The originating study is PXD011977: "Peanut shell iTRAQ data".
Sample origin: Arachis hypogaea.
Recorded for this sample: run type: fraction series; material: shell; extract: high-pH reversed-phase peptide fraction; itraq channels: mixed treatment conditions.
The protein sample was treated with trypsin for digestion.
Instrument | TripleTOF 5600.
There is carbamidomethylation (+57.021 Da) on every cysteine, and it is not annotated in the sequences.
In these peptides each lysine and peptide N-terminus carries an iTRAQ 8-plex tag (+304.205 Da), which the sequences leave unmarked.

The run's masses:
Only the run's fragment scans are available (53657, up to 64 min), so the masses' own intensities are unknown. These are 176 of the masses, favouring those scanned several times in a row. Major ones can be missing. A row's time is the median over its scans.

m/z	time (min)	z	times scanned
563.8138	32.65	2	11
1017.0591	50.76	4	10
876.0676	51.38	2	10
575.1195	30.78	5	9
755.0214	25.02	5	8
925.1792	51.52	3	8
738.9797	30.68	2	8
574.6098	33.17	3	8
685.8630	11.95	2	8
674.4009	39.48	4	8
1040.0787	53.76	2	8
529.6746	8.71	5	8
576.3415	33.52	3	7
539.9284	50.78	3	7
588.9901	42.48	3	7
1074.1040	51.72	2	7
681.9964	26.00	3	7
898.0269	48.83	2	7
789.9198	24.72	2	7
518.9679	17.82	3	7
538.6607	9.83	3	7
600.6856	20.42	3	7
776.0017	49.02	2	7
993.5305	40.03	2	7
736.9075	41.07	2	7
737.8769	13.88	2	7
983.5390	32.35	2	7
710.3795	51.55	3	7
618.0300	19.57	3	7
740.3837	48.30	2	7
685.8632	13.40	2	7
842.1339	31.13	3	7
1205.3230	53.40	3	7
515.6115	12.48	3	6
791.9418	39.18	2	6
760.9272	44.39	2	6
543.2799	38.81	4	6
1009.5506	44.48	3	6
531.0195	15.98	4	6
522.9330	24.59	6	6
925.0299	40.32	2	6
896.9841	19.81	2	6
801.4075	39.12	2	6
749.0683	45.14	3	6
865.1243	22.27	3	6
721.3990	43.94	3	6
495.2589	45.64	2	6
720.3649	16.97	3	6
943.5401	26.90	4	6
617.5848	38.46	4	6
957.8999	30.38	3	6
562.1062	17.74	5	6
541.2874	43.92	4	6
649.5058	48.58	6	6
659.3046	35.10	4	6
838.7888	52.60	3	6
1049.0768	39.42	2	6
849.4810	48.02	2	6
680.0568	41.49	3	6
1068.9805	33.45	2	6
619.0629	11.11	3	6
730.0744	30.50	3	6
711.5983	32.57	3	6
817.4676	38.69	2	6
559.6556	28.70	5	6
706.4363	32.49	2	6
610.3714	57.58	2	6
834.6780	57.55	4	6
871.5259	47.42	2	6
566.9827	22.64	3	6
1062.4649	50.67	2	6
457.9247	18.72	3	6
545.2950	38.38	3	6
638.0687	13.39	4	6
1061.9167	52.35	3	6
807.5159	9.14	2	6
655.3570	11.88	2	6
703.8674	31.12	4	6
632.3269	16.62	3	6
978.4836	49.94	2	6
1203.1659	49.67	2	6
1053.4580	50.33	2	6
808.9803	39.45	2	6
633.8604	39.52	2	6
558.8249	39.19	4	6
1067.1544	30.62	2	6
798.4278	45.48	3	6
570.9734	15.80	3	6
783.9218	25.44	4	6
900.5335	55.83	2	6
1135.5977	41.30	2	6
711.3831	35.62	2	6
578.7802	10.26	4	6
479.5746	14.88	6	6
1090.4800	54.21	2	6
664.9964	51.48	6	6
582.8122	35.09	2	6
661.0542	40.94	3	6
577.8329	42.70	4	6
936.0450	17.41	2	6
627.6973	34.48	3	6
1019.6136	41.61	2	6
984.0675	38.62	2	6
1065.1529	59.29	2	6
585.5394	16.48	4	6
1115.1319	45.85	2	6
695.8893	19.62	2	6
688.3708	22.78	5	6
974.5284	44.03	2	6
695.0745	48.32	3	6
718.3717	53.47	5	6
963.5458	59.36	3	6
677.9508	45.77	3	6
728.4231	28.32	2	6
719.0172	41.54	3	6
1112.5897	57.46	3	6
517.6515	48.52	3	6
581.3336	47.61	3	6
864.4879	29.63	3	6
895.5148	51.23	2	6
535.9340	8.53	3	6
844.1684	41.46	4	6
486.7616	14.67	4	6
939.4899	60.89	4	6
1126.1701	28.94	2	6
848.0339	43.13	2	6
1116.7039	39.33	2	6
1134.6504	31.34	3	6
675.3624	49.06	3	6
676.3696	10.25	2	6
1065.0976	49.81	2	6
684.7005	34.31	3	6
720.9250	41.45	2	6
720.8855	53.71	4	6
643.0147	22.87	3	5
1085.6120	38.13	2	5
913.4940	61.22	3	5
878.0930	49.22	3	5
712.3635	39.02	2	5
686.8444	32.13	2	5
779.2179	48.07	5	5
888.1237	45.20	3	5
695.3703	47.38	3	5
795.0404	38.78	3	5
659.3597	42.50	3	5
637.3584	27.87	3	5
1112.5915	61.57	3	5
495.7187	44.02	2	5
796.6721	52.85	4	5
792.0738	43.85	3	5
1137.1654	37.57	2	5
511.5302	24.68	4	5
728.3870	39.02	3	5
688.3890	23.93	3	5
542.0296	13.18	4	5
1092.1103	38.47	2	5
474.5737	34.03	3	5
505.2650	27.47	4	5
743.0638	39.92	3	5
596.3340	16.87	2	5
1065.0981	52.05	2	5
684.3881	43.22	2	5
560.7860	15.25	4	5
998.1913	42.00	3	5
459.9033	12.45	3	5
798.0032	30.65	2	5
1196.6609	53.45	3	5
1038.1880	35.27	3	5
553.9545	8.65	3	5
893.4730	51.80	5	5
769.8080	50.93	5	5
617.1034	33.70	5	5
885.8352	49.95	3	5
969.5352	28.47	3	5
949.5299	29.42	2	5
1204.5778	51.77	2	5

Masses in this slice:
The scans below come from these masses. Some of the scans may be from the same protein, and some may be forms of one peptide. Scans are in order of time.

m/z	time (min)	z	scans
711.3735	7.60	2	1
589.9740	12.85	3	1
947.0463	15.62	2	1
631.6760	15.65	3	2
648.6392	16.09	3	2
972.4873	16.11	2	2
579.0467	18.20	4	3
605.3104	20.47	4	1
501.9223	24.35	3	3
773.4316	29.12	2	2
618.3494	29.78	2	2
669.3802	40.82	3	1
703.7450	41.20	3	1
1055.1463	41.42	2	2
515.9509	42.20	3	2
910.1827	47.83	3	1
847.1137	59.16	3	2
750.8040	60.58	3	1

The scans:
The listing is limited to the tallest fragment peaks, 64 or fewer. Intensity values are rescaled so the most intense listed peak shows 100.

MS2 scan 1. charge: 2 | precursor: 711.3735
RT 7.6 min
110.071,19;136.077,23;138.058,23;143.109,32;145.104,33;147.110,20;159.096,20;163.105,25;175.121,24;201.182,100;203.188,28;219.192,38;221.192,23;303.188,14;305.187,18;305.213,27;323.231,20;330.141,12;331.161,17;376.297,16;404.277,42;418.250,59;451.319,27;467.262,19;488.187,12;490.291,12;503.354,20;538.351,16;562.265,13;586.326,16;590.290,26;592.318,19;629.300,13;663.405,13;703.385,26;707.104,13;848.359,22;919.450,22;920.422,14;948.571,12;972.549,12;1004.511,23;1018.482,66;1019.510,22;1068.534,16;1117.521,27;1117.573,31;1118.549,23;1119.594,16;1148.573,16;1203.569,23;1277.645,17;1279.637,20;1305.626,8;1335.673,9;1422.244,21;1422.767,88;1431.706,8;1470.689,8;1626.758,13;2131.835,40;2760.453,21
Matched peaks:
- 1018.482: y10
- 404.277: b1
- 305.213: tag ion
- 590.290: y6
- 175.121: y1
- 1004.511: b7
- 848.359: y8
- 503.354: b2
- 1148.573: b9
Candidates:
- VVAEEGDGSVR (99%)
From: FAS1 domain-containing protein (Ahy_A03g015728, A0A445E1B8)

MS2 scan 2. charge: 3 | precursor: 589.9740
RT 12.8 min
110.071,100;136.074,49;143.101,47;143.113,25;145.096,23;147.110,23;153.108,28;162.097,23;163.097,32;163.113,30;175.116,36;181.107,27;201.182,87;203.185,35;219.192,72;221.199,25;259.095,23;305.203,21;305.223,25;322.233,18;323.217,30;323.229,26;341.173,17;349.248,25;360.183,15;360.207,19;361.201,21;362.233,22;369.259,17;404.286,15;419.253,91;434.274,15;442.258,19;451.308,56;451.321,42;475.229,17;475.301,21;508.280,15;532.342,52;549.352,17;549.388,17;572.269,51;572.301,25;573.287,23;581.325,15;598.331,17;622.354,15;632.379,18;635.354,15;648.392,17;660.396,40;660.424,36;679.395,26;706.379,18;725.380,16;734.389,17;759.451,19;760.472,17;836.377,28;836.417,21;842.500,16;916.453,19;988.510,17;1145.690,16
Matched peaks: nothing assigned
Candidates: no confident match

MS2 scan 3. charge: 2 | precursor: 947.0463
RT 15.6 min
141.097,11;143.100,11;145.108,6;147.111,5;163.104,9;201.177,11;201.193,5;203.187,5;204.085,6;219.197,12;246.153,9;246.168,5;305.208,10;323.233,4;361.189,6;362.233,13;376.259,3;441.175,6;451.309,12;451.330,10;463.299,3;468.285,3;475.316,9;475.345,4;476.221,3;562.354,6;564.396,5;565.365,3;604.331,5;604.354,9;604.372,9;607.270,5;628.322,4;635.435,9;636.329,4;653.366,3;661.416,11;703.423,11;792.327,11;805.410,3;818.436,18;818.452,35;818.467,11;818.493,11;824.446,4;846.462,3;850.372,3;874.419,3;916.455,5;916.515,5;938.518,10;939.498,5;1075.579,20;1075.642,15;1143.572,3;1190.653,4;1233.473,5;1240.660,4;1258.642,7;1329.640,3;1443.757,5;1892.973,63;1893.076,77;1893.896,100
Matched peaks:
- 818.452: b5
- 1075.579: y7
- 362.233: b1
- 451.309: y1
- 703.423: b4
- 305.208: tag ion
- 938.518: precursor-NH3++
- 604.354: b3
- 635.435: y3
- 475.316: b2
- 564.396: y2
- 1143.572: b8
- 1329.640: b10
Candidates:
- GLEVDPNNDALK (99%)
From: STI1 domain-containing protein (Ahy_A01g002740, A0A445ER99)

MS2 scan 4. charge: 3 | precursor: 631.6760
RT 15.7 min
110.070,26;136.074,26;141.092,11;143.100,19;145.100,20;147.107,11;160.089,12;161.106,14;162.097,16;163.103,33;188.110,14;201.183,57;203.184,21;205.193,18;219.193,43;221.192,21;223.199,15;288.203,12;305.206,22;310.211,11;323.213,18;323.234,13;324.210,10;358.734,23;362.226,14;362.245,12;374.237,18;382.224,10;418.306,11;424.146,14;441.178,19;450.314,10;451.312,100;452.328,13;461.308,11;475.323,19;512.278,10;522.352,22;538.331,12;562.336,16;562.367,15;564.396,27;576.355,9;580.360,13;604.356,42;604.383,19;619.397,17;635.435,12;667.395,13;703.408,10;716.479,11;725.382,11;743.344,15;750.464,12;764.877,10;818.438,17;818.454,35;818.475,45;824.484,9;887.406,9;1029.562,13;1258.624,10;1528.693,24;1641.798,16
The same neutral mass as scan 3, in a different charge state and at about the same time. Recurring here: that scan's b2, b3, b5, y1, y2 and y3.
Matched peaks:
- 451.312: y1
- 604.356: b3
- 818.454: b5
- 564.396: y2
- 475.323: b2
- 1029.562: b7
- 635.435: y3
- 750.464: y4
- 1258.624: b9
- 576.355: a3
Candidates:
- GLEVDPNNDALK (99%)
From: STI1 domain-containing protein (Ahy_A01g002740, A0A445ER99)

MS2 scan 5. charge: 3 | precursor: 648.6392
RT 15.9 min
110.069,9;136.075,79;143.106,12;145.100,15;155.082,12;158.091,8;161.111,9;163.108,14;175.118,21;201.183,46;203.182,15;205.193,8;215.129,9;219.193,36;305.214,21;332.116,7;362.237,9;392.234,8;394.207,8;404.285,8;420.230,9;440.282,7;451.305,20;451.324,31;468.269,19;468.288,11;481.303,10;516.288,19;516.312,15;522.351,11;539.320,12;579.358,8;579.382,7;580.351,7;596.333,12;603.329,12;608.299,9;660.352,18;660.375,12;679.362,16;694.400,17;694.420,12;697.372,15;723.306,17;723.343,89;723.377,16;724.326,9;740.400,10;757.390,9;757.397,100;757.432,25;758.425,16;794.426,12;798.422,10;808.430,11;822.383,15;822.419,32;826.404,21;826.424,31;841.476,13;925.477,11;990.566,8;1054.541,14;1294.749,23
Matched peaks:
- 757.397: y7
- 723.343: b4
- 136.075: Imm-Y
- 822.419: b5
- 175.118: y1
- 516.288: y4
- 660.352: y6
- 603.329: y5
- 724.326: y13-H2O++
- 158.091: y1-NH3
Candidates:
- SSEDVYSDPGSPMLR (99%)
From: Probable glutamyl endopeptidase, chloroplastic (Ahy_A06g027117, A0A445CMP0)

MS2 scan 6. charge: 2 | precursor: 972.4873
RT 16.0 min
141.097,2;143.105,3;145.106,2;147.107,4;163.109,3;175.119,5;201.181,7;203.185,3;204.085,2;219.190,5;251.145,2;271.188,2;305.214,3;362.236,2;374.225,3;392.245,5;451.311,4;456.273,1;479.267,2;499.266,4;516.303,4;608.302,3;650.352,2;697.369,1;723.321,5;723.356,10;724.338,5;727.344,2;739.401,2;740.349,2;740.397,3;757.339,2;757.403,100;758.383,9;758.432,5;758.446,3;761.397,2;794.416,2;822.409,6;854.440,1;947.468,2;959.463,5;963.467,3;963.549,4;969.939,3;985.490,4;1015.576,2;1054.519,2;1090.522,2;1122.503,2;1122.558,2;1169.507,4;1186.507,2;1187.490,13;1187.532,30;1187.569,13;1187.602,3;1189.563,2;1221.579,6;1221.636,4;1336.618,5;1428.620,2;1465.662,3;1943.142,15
The same neutral mass as scan 5, at another charge and at about the same time. The peaks in common include that scan's b4, b5, y1 and y7.
Matched peaks:
- 757.403: y7
- 1187.532: b8
- 723.356: b4
- 1221.579: y11
- 822.409: b5
- 392.245: b1
- 1336.618: y12
- 175.119: y1
- 959.463: y9
- 724.338: y13-H2O++
- 985.490: b6
- 516.303: y4
- 1169.507: b8-H2O
- 499.266: y4-NH3
- 963.467: precursor-H2O++
- 305.214: tag ion
- 1465.662: y13
- 739.401: y7-H2O
- 479.267: b2
- 1122.503: y10
- 1054.519: b7-H2O
- 794.416: a5
- 1428.620: b11
Candidates:
- SSEDVYSDPGSPMLR (99%)
From: Probable glutamyl endopeptidase, chloroplastic (Ahy_A06g027117, A0A445CMP0)

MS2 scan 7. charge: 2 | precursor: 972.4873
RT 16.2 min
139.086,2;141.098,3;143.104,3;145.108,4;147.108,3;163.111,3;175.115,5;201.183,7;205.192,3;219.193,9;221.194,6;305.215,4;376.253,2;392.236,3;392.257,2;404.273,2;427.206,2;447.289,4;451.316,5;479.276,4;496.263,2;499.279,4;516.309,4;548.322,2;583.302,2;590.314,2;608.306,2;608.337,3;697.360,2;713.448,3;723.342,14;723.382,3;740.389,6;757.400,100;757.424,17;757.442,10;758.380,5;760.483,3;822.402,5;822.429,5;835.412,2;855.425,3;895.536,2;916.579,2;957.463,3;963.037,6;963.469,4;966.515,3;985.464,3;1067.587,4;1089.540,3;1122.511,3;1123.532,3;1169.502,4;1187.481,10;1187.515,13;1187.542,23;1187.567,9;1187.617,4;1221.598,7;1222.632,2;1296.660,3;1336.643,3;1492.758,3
The same precursor as scan 6 and at about the same time. The peaks in common include that scan's b2, b4, b5, b8, y7, y10, y11 and y12.
Matched peaks:
- 757.400: y7
- 1187.542: b8
- 723.342: b4
- 1221.598: y11
- 740.389: y7-NH3
- 822.402: b5
- 479.276: b2
- 499.279: y4-NH3
- 963.469: precursor-H2O++
- 985.464: b6
- 1336.643: y12
- 1122.511: y10
- 590.314: b3-H2O
Candidates:
- SSEDVYSDPGSPMLR (90%)
From: Probable glutamyl endopeptidase, chloroplastic (Ahy_A06g027117, A0A445CMP0)

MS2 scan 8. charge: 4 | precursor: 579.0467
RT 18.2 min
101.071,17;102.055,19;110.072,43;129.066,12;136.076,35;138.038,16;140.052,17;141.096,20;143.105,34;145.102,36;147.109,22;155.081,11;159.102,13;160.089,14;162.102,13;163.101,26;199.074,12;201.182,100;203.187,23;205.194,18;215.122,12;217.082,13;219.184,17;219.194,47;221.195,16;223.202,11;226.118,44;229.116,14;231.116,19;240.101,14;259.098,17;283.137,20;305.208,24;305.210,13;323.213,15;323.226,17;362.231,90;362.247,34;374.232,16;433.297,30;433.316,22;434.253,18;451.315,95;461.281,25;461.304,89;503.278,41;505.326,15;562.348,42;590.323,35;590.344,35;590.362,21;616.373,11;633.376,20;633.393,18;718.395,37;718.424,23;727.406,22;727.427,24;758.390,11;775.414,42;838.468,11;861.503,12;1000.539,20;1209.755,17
Matched peaks:
- 451.315: y1
- 362.231: b1
- 461.304: b2
- 562.348: a3
- 775.414: b5
- 718.395: b4
- 590.344: b3
- 727.427: y3
- 433.316: a2
- 283.137: int. QGP
- 1000.539: b7
- 102.055: Imm-E
- 101.071: Imm-Q
- 305.210: tag ion
- 838.468: y4-NH3
- 758.390: b5-NH3
Candidates:
- GVEQGPQIDTEQFEK (99%)
From: aldehyde dehydrogenase (NAD(+)) (Ahy_B01g054897, A0A445AUI1)

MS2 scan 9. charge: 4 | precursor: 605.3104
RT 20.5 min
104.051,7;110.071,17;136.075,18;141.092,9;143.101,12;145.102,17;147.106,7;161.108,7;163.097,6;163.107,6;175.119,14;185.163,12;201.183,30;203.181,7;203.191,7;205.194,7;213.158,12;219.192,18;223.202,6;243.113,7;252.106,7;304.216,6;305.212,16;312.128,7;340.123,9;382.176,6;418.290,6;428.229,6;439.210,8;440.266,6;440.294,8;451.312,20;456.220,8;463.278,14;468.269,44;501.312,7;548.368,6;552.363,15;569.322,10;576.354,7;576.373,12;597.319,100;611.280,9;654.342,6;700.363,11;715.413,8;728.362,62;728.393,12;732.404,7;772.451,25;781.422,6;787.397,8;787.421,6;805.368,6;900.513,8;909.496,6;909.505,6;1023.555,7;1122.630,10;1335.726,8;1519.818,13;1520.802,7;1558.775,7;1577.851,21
Matched peaks:
- 597.319: b2
- 728.362: b3
- 468.269: b1
- 772.451: y4
- 1577.851: y13
- 451.312: y1
- 136.075: Imm-Y
- 110.071: Imm-H
- 305.212: tag ion
- 552.363: y2
- 700.363: a3
- 1122.630: y7
- 569.322: a2
- 1335.726: y9
- 1023.555: y6
- 104.051: Imm-M
- 1520.802: y12
- 732.404: y11++
- 909.505: y5
Candidates:
- YEMLGGGANVVNHGYTK (99%)
From: Aquaporin (Ahy_A03g012603, A0A445DTT0)

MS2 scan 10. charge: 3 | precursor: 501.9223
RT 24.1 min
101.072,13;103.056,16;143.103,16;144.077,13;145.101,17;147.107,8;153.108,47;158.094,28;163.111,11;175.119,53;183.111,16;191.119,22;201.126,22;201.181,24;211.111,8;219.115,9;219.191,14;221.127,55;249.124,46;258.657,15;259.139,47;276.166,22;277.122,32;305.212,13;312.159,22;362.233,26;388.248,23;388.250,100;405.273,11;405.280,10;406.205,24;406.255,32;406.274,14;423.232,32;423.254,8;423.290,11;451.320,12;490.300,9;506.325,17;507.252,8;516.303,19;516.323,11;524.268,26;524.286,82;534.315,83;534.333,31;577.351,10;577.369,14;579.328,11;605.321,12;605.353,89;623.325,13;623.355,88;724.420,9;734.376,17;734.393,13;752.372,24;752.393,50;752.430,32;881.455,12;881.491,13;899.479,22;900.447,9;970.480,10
Matched peaks:
- 175.119: y1
- 259.139: y2-NH3
- 406.255: b1
- 423.232: y3
- 158.094: y1-NH3
- 752.372: precursor++
- 406.205: y3-NH3
- 276.166: y2
- 305.212: tag ion
Candidates:
- TGCGIACGFTR (90%)
From: J domain-containing protein (Ahy_A06g026815, A0A445CLR7)

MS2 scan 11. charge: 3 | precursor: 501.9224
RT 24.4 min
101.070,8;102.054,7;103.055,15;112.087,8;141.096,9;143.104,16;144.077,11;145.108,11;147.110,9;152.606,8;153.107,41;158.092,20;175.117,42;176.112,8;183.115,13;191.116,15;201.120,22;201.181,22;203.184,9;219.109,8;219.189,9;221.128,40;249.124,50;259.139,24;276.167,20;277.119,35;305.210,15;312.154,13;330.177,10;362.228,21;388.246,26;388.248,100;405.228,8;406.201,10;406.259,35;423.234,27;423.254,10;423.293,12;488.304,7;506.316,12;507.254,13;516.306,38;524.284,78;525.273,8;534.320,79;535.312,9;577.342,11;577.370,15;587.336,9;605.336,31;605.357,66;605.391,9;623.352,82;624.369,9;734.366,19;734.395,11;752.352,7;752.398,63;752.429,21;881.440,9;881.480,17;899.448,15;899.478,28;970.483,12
Same precursor as scan 10 and at about the same time. The peaks in common include that scan's b1, y1, y2 and y3.
Matched peaks:
- 175.117: y1
- 406.259: b1
- 423.234: y3
- 259.139: y2-NH3
- 158.092: y1-NH3
- 276.167: y2
- 305.210: tag ion
- 406.201: y3-NH3
- 881.440: y8
- 112.087: Imm-R-NH3
- 405.228: y3-H2O
Candidates:
- TGCGIACGFTR (90%)
From: J domain-containing protein (Ahy_A06g026815, A0A445CLR7)

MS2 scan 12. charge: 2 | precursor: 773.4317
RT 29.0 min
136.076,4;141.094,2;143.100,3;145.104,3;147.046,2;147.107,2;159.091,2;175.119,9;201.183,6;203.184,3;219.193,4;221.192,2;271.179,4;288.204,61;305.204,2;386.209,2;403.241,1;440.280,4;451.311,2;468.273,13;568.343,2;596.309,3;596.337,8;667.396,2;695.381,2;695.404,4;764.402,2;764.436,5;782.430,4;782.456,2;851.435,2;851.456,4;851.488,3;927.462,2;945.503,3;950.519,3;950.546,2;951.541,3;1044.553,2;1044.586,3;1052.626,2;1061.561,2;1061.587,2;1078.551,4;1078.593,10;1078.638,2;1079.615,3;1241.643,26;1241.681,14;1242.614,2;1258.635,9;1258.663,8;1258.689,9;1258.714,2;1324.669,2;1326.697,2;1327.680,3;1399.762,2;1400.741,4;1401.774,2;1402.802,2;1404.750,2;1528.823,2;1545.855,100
Matched peaks:
- 1545.855: precursor
- 288.204: y2
- 1241.643: b8-NH3
- 468.273: b1
- 1078.593: y9
- 175.119: y1
- 596.337: b2
- 1258.663: b8
- 764.436: y6
- 136.076: Imm-Y
- 695.404: b3
- 440.280: a1
- 782.430: b4
- 851.456: y7
- 271.179: y2-NH3
- 945.503: b5
- 950.519: y8
- 568.343: a2
- 386.209: y3-NH3
- 1044.553: b6
- 1061.561: y9-NH3
Candidates:
- YQVSYVVDLR (99%)
From: Legume lectin domain-containing protein (Ahy_A09g041438, A0A445BCR7)

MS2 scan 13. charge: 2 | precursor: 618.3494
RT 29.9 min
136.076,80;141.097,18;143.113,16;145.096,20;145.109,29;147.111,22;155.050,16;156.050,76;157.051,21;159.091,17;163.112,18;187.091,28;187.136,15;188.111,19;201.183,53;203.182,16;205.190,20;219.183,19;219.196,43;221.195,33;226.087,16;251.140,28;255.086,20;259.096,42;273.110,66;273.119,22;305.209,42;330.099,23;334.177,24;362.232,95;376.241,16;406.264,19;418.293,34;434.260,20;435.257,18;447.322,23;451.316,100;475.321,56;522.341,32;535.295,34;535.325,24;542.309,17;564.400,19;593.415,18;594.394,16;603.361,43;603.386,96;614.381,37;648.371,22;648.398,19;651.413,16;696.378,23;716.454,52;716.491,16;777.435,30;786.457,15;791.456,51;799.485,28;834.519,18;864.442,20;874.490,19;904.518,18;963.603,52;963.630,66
Matched peaks: nothing assigned
Candidates: unidentified

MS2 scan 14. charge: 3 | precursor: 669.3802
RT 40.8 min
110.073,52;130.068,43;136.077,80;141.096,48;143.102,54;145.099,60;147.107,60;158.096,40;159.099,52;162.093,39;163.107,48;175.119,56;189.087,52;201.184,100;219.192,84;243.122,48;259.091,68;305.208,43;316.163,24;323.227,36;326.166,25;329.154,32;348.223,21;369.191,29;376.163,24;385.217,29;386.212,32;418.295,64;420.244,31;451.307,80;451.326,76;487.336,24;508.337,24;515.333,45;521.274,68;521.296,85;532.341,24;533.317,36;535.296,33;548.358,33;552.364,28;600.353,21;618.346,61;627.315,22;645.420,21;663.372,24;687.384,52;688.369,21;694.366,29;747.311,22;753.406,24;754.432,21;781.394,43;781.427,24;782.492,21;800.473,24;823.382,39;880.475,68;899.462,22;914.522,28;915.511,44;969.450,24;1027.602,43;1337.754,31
Matched peaks:
- 521.296: b2
- 136.077: Imm-Y
- 880.475: b5
- 618.346: b3
- 175.119: y1
- 687.384: y6
- 515.333: y4
- 781.394: b4
- 1027.602: y9
- 158.096: y1-NH3
- 914.522: y8
- 800.473: y7
- 663.372: precursor-H2O+++
Candidates:
- TDPYVVLNLGDQVIR (99%)
From: Anamorsin homolog (Ahy_A03g016483, A0A445E3L1)

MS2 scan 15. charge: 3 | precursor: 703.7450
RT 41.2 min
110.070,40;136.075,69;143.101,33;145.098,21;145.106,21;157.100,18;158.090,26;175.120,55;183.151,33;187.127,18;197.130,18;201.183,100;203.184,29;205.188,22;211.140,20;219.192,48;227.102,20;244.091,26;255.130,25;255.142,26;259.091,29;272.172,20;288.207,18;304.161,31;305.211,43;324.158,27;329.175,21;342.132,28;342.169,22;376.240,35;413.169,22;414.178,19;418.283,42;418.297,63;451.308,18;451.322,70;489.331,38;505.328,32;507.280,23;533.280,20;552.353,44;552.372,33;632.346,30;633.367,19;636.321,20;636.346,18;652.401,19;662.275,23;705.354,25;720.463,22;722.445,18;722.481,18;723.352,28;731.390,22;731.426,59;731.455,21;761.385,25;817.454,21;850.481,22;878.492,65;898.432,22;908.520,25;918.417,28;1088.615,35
Matched peaks:
- 451.322: y1
- 878.492: b5
- 418.297: b1
- 731.426: b4
- 305.211: tag ion
- 1088.615: b7
- 552.372: y2
- 505.328: b2
- 244.091: int. GEG
- 908.520: y6
- 722.481: y4
Candidates:
- LSPEFPIIGEGLTK (99%)
From: C2 domain-containing protein (Ahy_A03g011334, A0A445DQI9)

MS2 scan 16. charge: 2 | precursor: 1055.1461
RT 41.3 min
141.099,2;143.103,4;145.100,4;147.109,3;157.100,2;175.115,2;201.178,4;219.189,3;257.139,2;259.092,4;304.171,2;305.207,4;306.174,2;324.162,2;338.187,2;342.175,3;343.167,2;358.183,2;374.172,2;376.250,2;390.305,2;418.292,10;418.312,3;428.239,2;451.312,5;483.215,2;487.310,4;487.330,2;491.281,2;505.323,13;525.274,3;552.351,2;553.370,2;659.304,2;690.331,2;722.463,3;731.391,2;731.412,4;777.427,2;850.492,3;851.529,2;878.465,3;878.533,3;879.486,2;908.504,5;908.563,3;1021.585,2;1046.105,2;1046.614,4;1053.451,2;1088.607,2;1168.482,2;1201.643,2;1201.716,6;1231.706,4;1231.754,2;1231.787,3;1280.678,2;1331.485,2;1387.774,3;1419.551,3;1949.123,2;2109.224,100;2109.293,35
Same neutral mass as scan 15, at another charge and at about the same time. The peaks in common include scan 15's b1, b2, b4, b7 and y1.
Matched peaks:
- 2109.224: precursor
- 505.323: b2
- 418.292: b1
- 1201.716: b8
- 451.312: y1
- 305.207: tag ion
- 731.412: b4
- 487.310: b2-H2O
- 1046.614: precursor-NH3++
- 878.465: b5
- 850.492: a5
- 1387.774: b10
- 722.463: y4
- 1046.105: precursor-H2O++
- 552.351: y2
- 1088.607: b7
- 390.305: a1
- 1231.754: y9
- 851.529: y5
Candidates:
- LSPEFPIIGEGLTK (99%)
From: C2 domain-containing protein (Ahy_A03g011334, A0A445DQI9)

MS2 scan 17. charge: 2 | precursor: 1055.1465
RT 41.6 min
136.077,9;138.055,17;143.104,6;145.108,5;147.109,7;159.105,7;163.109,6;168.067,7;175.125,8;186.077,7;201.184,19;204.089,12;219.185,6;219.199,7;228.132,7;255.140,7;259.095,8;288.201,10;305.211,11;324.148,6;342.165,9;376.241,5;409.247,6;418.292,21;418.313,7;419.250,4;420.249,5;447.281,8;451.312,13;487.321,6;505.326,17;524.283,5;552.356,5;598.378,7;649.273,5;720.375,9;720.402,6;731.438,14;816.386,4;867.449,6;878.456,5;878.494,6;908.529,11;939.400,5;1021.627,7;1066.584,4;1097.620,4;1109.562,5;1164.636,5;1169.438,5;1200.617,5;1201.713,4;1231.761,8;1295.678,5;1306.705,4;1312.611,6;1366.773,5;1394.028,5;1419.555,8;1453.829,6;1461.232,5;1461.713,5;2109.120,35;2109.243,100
The same precursor as scan 16 and at about the same time. Recurring here: that scan's b1, b2, b8, y1, y2 and y9.
Matched peaks:
- 2109.243: precursor
- 418.292: b1
- 505.326: b2
- 731.438: b4
- 451.312: y1
- 305.211: tag ion
- 908.529: y6
- 1231.761: y9
- 1021.627: y7
- 878.494: b5
- 487.321: b2-H2O
- 552.356: y2
- 1201.713: b8
Candidates:
- LSPEFPIIGEGLTK (99%)
From: C2 domain-containing protein (Ahy_A03g011334, A0A445DQI9)

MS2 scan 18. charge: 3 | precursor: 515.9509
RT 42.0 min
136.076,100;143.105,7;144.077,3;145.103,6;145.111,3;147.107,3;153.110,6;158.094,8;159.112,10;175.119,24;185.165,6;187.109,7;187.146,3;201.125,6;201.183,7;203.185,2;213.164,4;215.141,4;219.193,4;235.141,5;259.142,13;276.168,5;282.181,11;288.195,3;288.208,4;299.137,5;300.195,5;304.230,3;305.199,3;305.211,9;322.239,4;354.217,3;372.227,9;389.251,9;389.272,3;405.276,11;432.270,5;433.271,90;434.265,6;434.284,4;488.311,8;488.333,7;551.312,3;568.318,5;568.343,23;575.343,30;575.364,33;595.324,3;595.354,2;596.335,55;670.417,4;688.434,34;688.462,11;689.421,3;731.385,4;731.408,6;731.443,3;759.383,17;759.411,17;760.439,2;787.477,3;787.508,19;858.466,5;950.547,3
The same neutral mass as scan 12, at another charge, but 13 min later. The peaks in common include that scan's b2, y1 and y2.
Matched peaks:
- 136.076: Imm-Y
- 596.335: b2
- 175.119: y1
- 568.343: a2
- 305.211: tag ion
- 158.094: y1-NH3
- 288.208: y2
- 950.547: y8
Candidates:
- YQVSYVVDLR (90%)
From: Legume lectin domain-containing protein (Ahy_A09g041438, A0A445BCR7)

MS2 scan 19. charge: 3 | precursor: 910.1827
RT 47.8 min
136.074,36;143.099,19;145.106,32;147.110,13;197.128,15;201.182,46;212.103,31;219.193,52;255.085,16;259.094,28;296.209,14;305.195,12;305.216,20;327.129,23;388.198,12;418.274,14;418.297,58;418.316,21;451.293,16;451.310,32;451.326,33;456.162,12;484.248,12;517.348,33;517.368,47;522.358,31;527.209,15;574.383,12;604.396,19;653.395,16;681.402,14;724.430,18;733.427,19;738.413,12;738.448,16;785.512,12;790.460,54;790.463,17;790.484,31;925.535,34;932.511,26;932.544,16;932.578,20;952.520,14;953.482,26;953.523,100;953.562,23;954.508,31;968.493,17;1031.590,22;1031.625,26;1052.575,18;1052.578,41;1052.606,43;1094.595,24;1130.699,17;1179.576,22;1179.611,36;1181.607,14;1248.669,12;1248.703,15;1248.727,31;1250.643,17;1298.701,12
Matched peaks:
- 953.523: b6
- 418.297: b1
- 790.460: b5
- 517.368: b2
- 1052.606: b7
- 136.074: Imm-Y
- 1179.611: y8
- 451.310: y1
- 522.358: y2
- 327.129: int. PND
- 604.396: b3
- 733.427: b4
- 724.430: y4
- 968.493: y6
- 1250.643: y9
- 653.395: y3
- 1248.703: b9-H2O
- 527.209: int. PNDEA
Candidates:
- LVSEGYVLTVLAPNDEAMAK (99%)
From: FAS1 domain-containing protein (Ahy_A03g015728, A0A445E1B8)

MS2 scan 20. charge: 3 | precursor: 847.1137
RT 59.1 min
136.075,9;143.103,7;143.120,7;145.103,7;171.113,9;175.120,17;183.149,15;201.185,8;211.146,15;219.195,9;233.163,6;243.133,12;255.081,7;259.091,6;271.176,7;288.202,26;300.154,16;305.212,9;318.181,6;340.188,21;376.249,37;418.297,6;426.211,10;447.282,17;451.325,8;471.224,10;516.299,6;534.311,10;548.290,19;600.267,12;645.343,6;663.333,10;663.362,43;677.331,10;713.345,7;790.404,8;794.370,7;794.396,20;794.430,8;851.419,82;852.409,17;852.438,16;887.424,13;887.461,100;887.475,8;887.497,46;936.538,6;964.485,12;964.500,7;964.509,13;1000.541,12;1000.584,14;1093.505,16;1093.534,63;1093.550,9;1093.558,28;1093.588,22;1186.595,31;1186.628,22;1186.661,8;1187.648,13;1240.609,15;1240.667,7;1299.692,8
Matched peaks:
- 887.461: y7
- 851.419: b6
- 663.362: b4
- 376.249: b1
- 288.202: y2
- 1186.628: y10
- 340.188: int. EIP
- 794.396: b5
- 548.290: y4
- 175.120: y1
- 447.282: b2
- 300.154: int. GLE
- 1240.609: b9
- 964.509: b7
- 243.133: int. LE
- 1000.541: y8
- 600.267: int. PLEME
- 471.224: int. PLEM
- 677.331: y5
- 534.311: b3
- 1093.550: b8
- 171.113: int. GL
- 305.212: tag ion
- 1299.692: y11
- 790.404: y6
- 271.176: y2-NH3
- 516.299: b3-H2O
- 645.343: b4-H2O
- 318.181: int. FLG
Candidates:
- AASEMGLEFLGEIPLEMEIR (99%)
From: Nucleotide-binding protein-like (Ahy_B02g058404, A0A445AEK2)

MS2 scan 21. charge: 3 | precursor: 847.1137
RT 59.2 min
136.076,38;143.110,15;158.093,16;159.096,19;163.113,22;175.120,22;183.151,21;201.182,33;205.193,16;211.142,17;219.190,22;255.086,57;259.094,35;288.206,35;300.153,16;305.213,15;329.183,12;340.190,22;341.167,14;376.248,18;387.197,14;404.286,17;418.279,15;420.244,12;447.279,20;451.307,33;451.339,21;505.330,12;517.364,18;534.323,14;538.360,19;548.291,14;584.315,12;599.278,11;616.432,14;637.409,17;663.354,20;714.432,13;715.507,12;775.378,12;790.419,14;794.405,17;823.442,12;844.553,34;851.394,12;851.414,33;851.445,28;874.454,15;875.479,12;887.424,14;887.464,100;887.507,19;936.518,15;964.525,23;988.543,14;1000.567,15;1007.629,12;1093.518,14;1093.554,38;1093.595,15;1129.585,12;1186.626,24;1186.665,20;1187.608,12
The same precursor as scan 20 and at about the same time. The peaks in common include scan 20's b7, b8, y1, y2, y4, y6, y7 and y10.
Matched peaks:
- 887.464: y7
- 1093.554: b8
- 288.206: y2
- 851.414: b6
- 1186.626: y10
- 964.525: b7
- 340.190: int. EIP
- 175.120: y1
- 663.354: b4
- 447.279: b2
- 376.248: b1
- 794.405: b5
- 158.093: y1-NH3
- 305.213: tag ion
- 1000.567: y8
- 936.518: a7
- 534.323: b3
- 548.291: y4
- 387.197: y6-NH3++
- 790.419: y6
- 1129.585: y9
Candidates:
- AASEMGLEFLGEIPLEMEIR (99%)
From: Nucleotide-binding protein-like (Ahy_B02g058404, A0A445AEK2)

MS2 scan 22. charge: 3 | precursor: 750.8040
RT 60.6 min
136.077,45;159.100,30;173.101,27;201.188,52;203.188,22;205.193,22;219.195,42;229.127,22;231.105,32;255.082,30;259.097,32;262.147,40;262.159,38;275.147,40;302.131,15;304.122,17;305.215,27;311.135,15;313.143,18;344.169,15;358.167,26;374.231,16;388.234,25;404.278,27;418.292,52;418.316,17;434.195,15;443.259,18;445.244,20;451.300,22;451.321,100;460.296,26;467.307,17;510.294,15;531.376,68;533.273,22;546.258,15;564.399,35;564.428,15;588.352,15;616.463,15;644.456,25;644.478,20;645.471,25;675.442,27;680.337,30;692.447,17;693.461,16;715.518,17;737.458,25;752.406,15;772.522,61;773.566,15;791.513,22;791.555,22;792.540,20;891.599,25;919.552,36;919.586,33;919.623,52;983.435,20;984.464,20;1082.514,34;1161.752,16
Matched peaks:
- 451.321: y1
- 531.376: b2
- 772.522: b5
- 418.292: b1
- 564.399: y2
- 919.586: b6
- 675.442: y3-NH3
- 644.456: b3
- 791.513: y4
- 692.447: y3
- 616.463: a3
Candidates:
- LLLAGFIEAQVVQLK (99%)
From: Anamorsin homolog (Ahy_A03g016483, A0A445E3L1)

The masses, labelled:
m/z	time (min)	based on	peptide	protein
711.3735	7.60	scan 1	VVAEEGDGSVR	FAS1 domain-containing protein (A0A445E1B8)
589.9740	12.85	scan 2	unknown	-
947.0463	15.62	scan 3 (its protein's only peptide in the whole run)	GLEVDPNNDALK	STI1 domain-containing protein (A0A445ER99) (rests on one peptide)
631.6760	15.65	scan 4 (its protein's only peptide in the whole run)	GLEVDPNNDALK	STI1 domain-containing protein (A0A445ER99) (rests on one peptide)
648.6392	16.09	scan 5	SSEDVYSDPGSPMLR	Probable glutamyl endopeptidase, chloroplastic (A0A445CMP0)
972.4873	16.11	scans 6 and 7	SSEDVYSDPGSPMLR	Probable glutamyl endopeptidase, chloroplastic (A0A445CMP0)
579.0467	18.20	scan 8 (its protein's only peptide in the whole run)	GVEQGPQIDTEQFEK	aldehyde dehydrogenase (NAD(+)) (A0A445AUI1) (rests on one peptide)
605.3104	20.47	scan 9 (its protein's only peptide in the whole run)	YEMLGGGANVVNHGYTK	Aquaporin (A0A445DTT0) (rests on one peptide)
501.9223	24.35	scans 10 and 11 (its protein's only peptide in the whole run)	TGCGIACGFTR	J domain-containing protein (A0A445CLR7) (rests on one peptide)
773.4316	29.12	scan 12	YQVSYVVDLR	Legume lectin domain-containing protein (A0A445BCR7)
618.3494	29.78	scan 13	unknown	-
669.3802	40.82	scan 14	TDPYVVLNLGDQVIR	Anamorsin homolog (A0A445E3L1)
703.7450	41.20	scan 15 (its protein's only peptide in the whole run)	LSPEFPIIGEGLTK	C2 domain-containing protein (A0A445DQI9) (rests on one peptide)
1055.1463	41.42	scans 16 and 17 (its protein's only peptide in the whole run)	LSPEFPIIGEGLTK	C2 domain-containing protein (A0A445DQI9) (rests on one peptide)
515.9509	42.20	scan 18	YQVSYVVDLR	Legume lectin domain-containing protein (A0A445BCR7)
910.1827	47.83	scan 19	LVSEGYVLTVLAPNDEAMAK	FAS1 domain-containing protein (A0A445E1B8)
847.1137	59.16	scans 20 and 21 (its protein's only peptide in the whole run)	AASEMGLEFLGEIPLEMEIR	Nucleotide-binding protein-like (A0A445AEK2) (rests on one peptide)
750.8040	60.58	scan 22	LLLAGFIEAQVVQLK	Anamorsin homolog (A0A445E3L1)

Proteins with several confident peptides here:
- Scans 1 and 19: 2 peptides of FAS1 domain-containing protein (Ahy_A03g015728, A0A445E1B8). These scans cover residues 299-318 and 369-379 of its 469 residues.
- Scans 14 and 22: 2 peptides of Anamorsin homolog (Ahy_A03g016483, A0A445E3L1). These scans cover residues 432-446 and 832-846 of its 992 residues.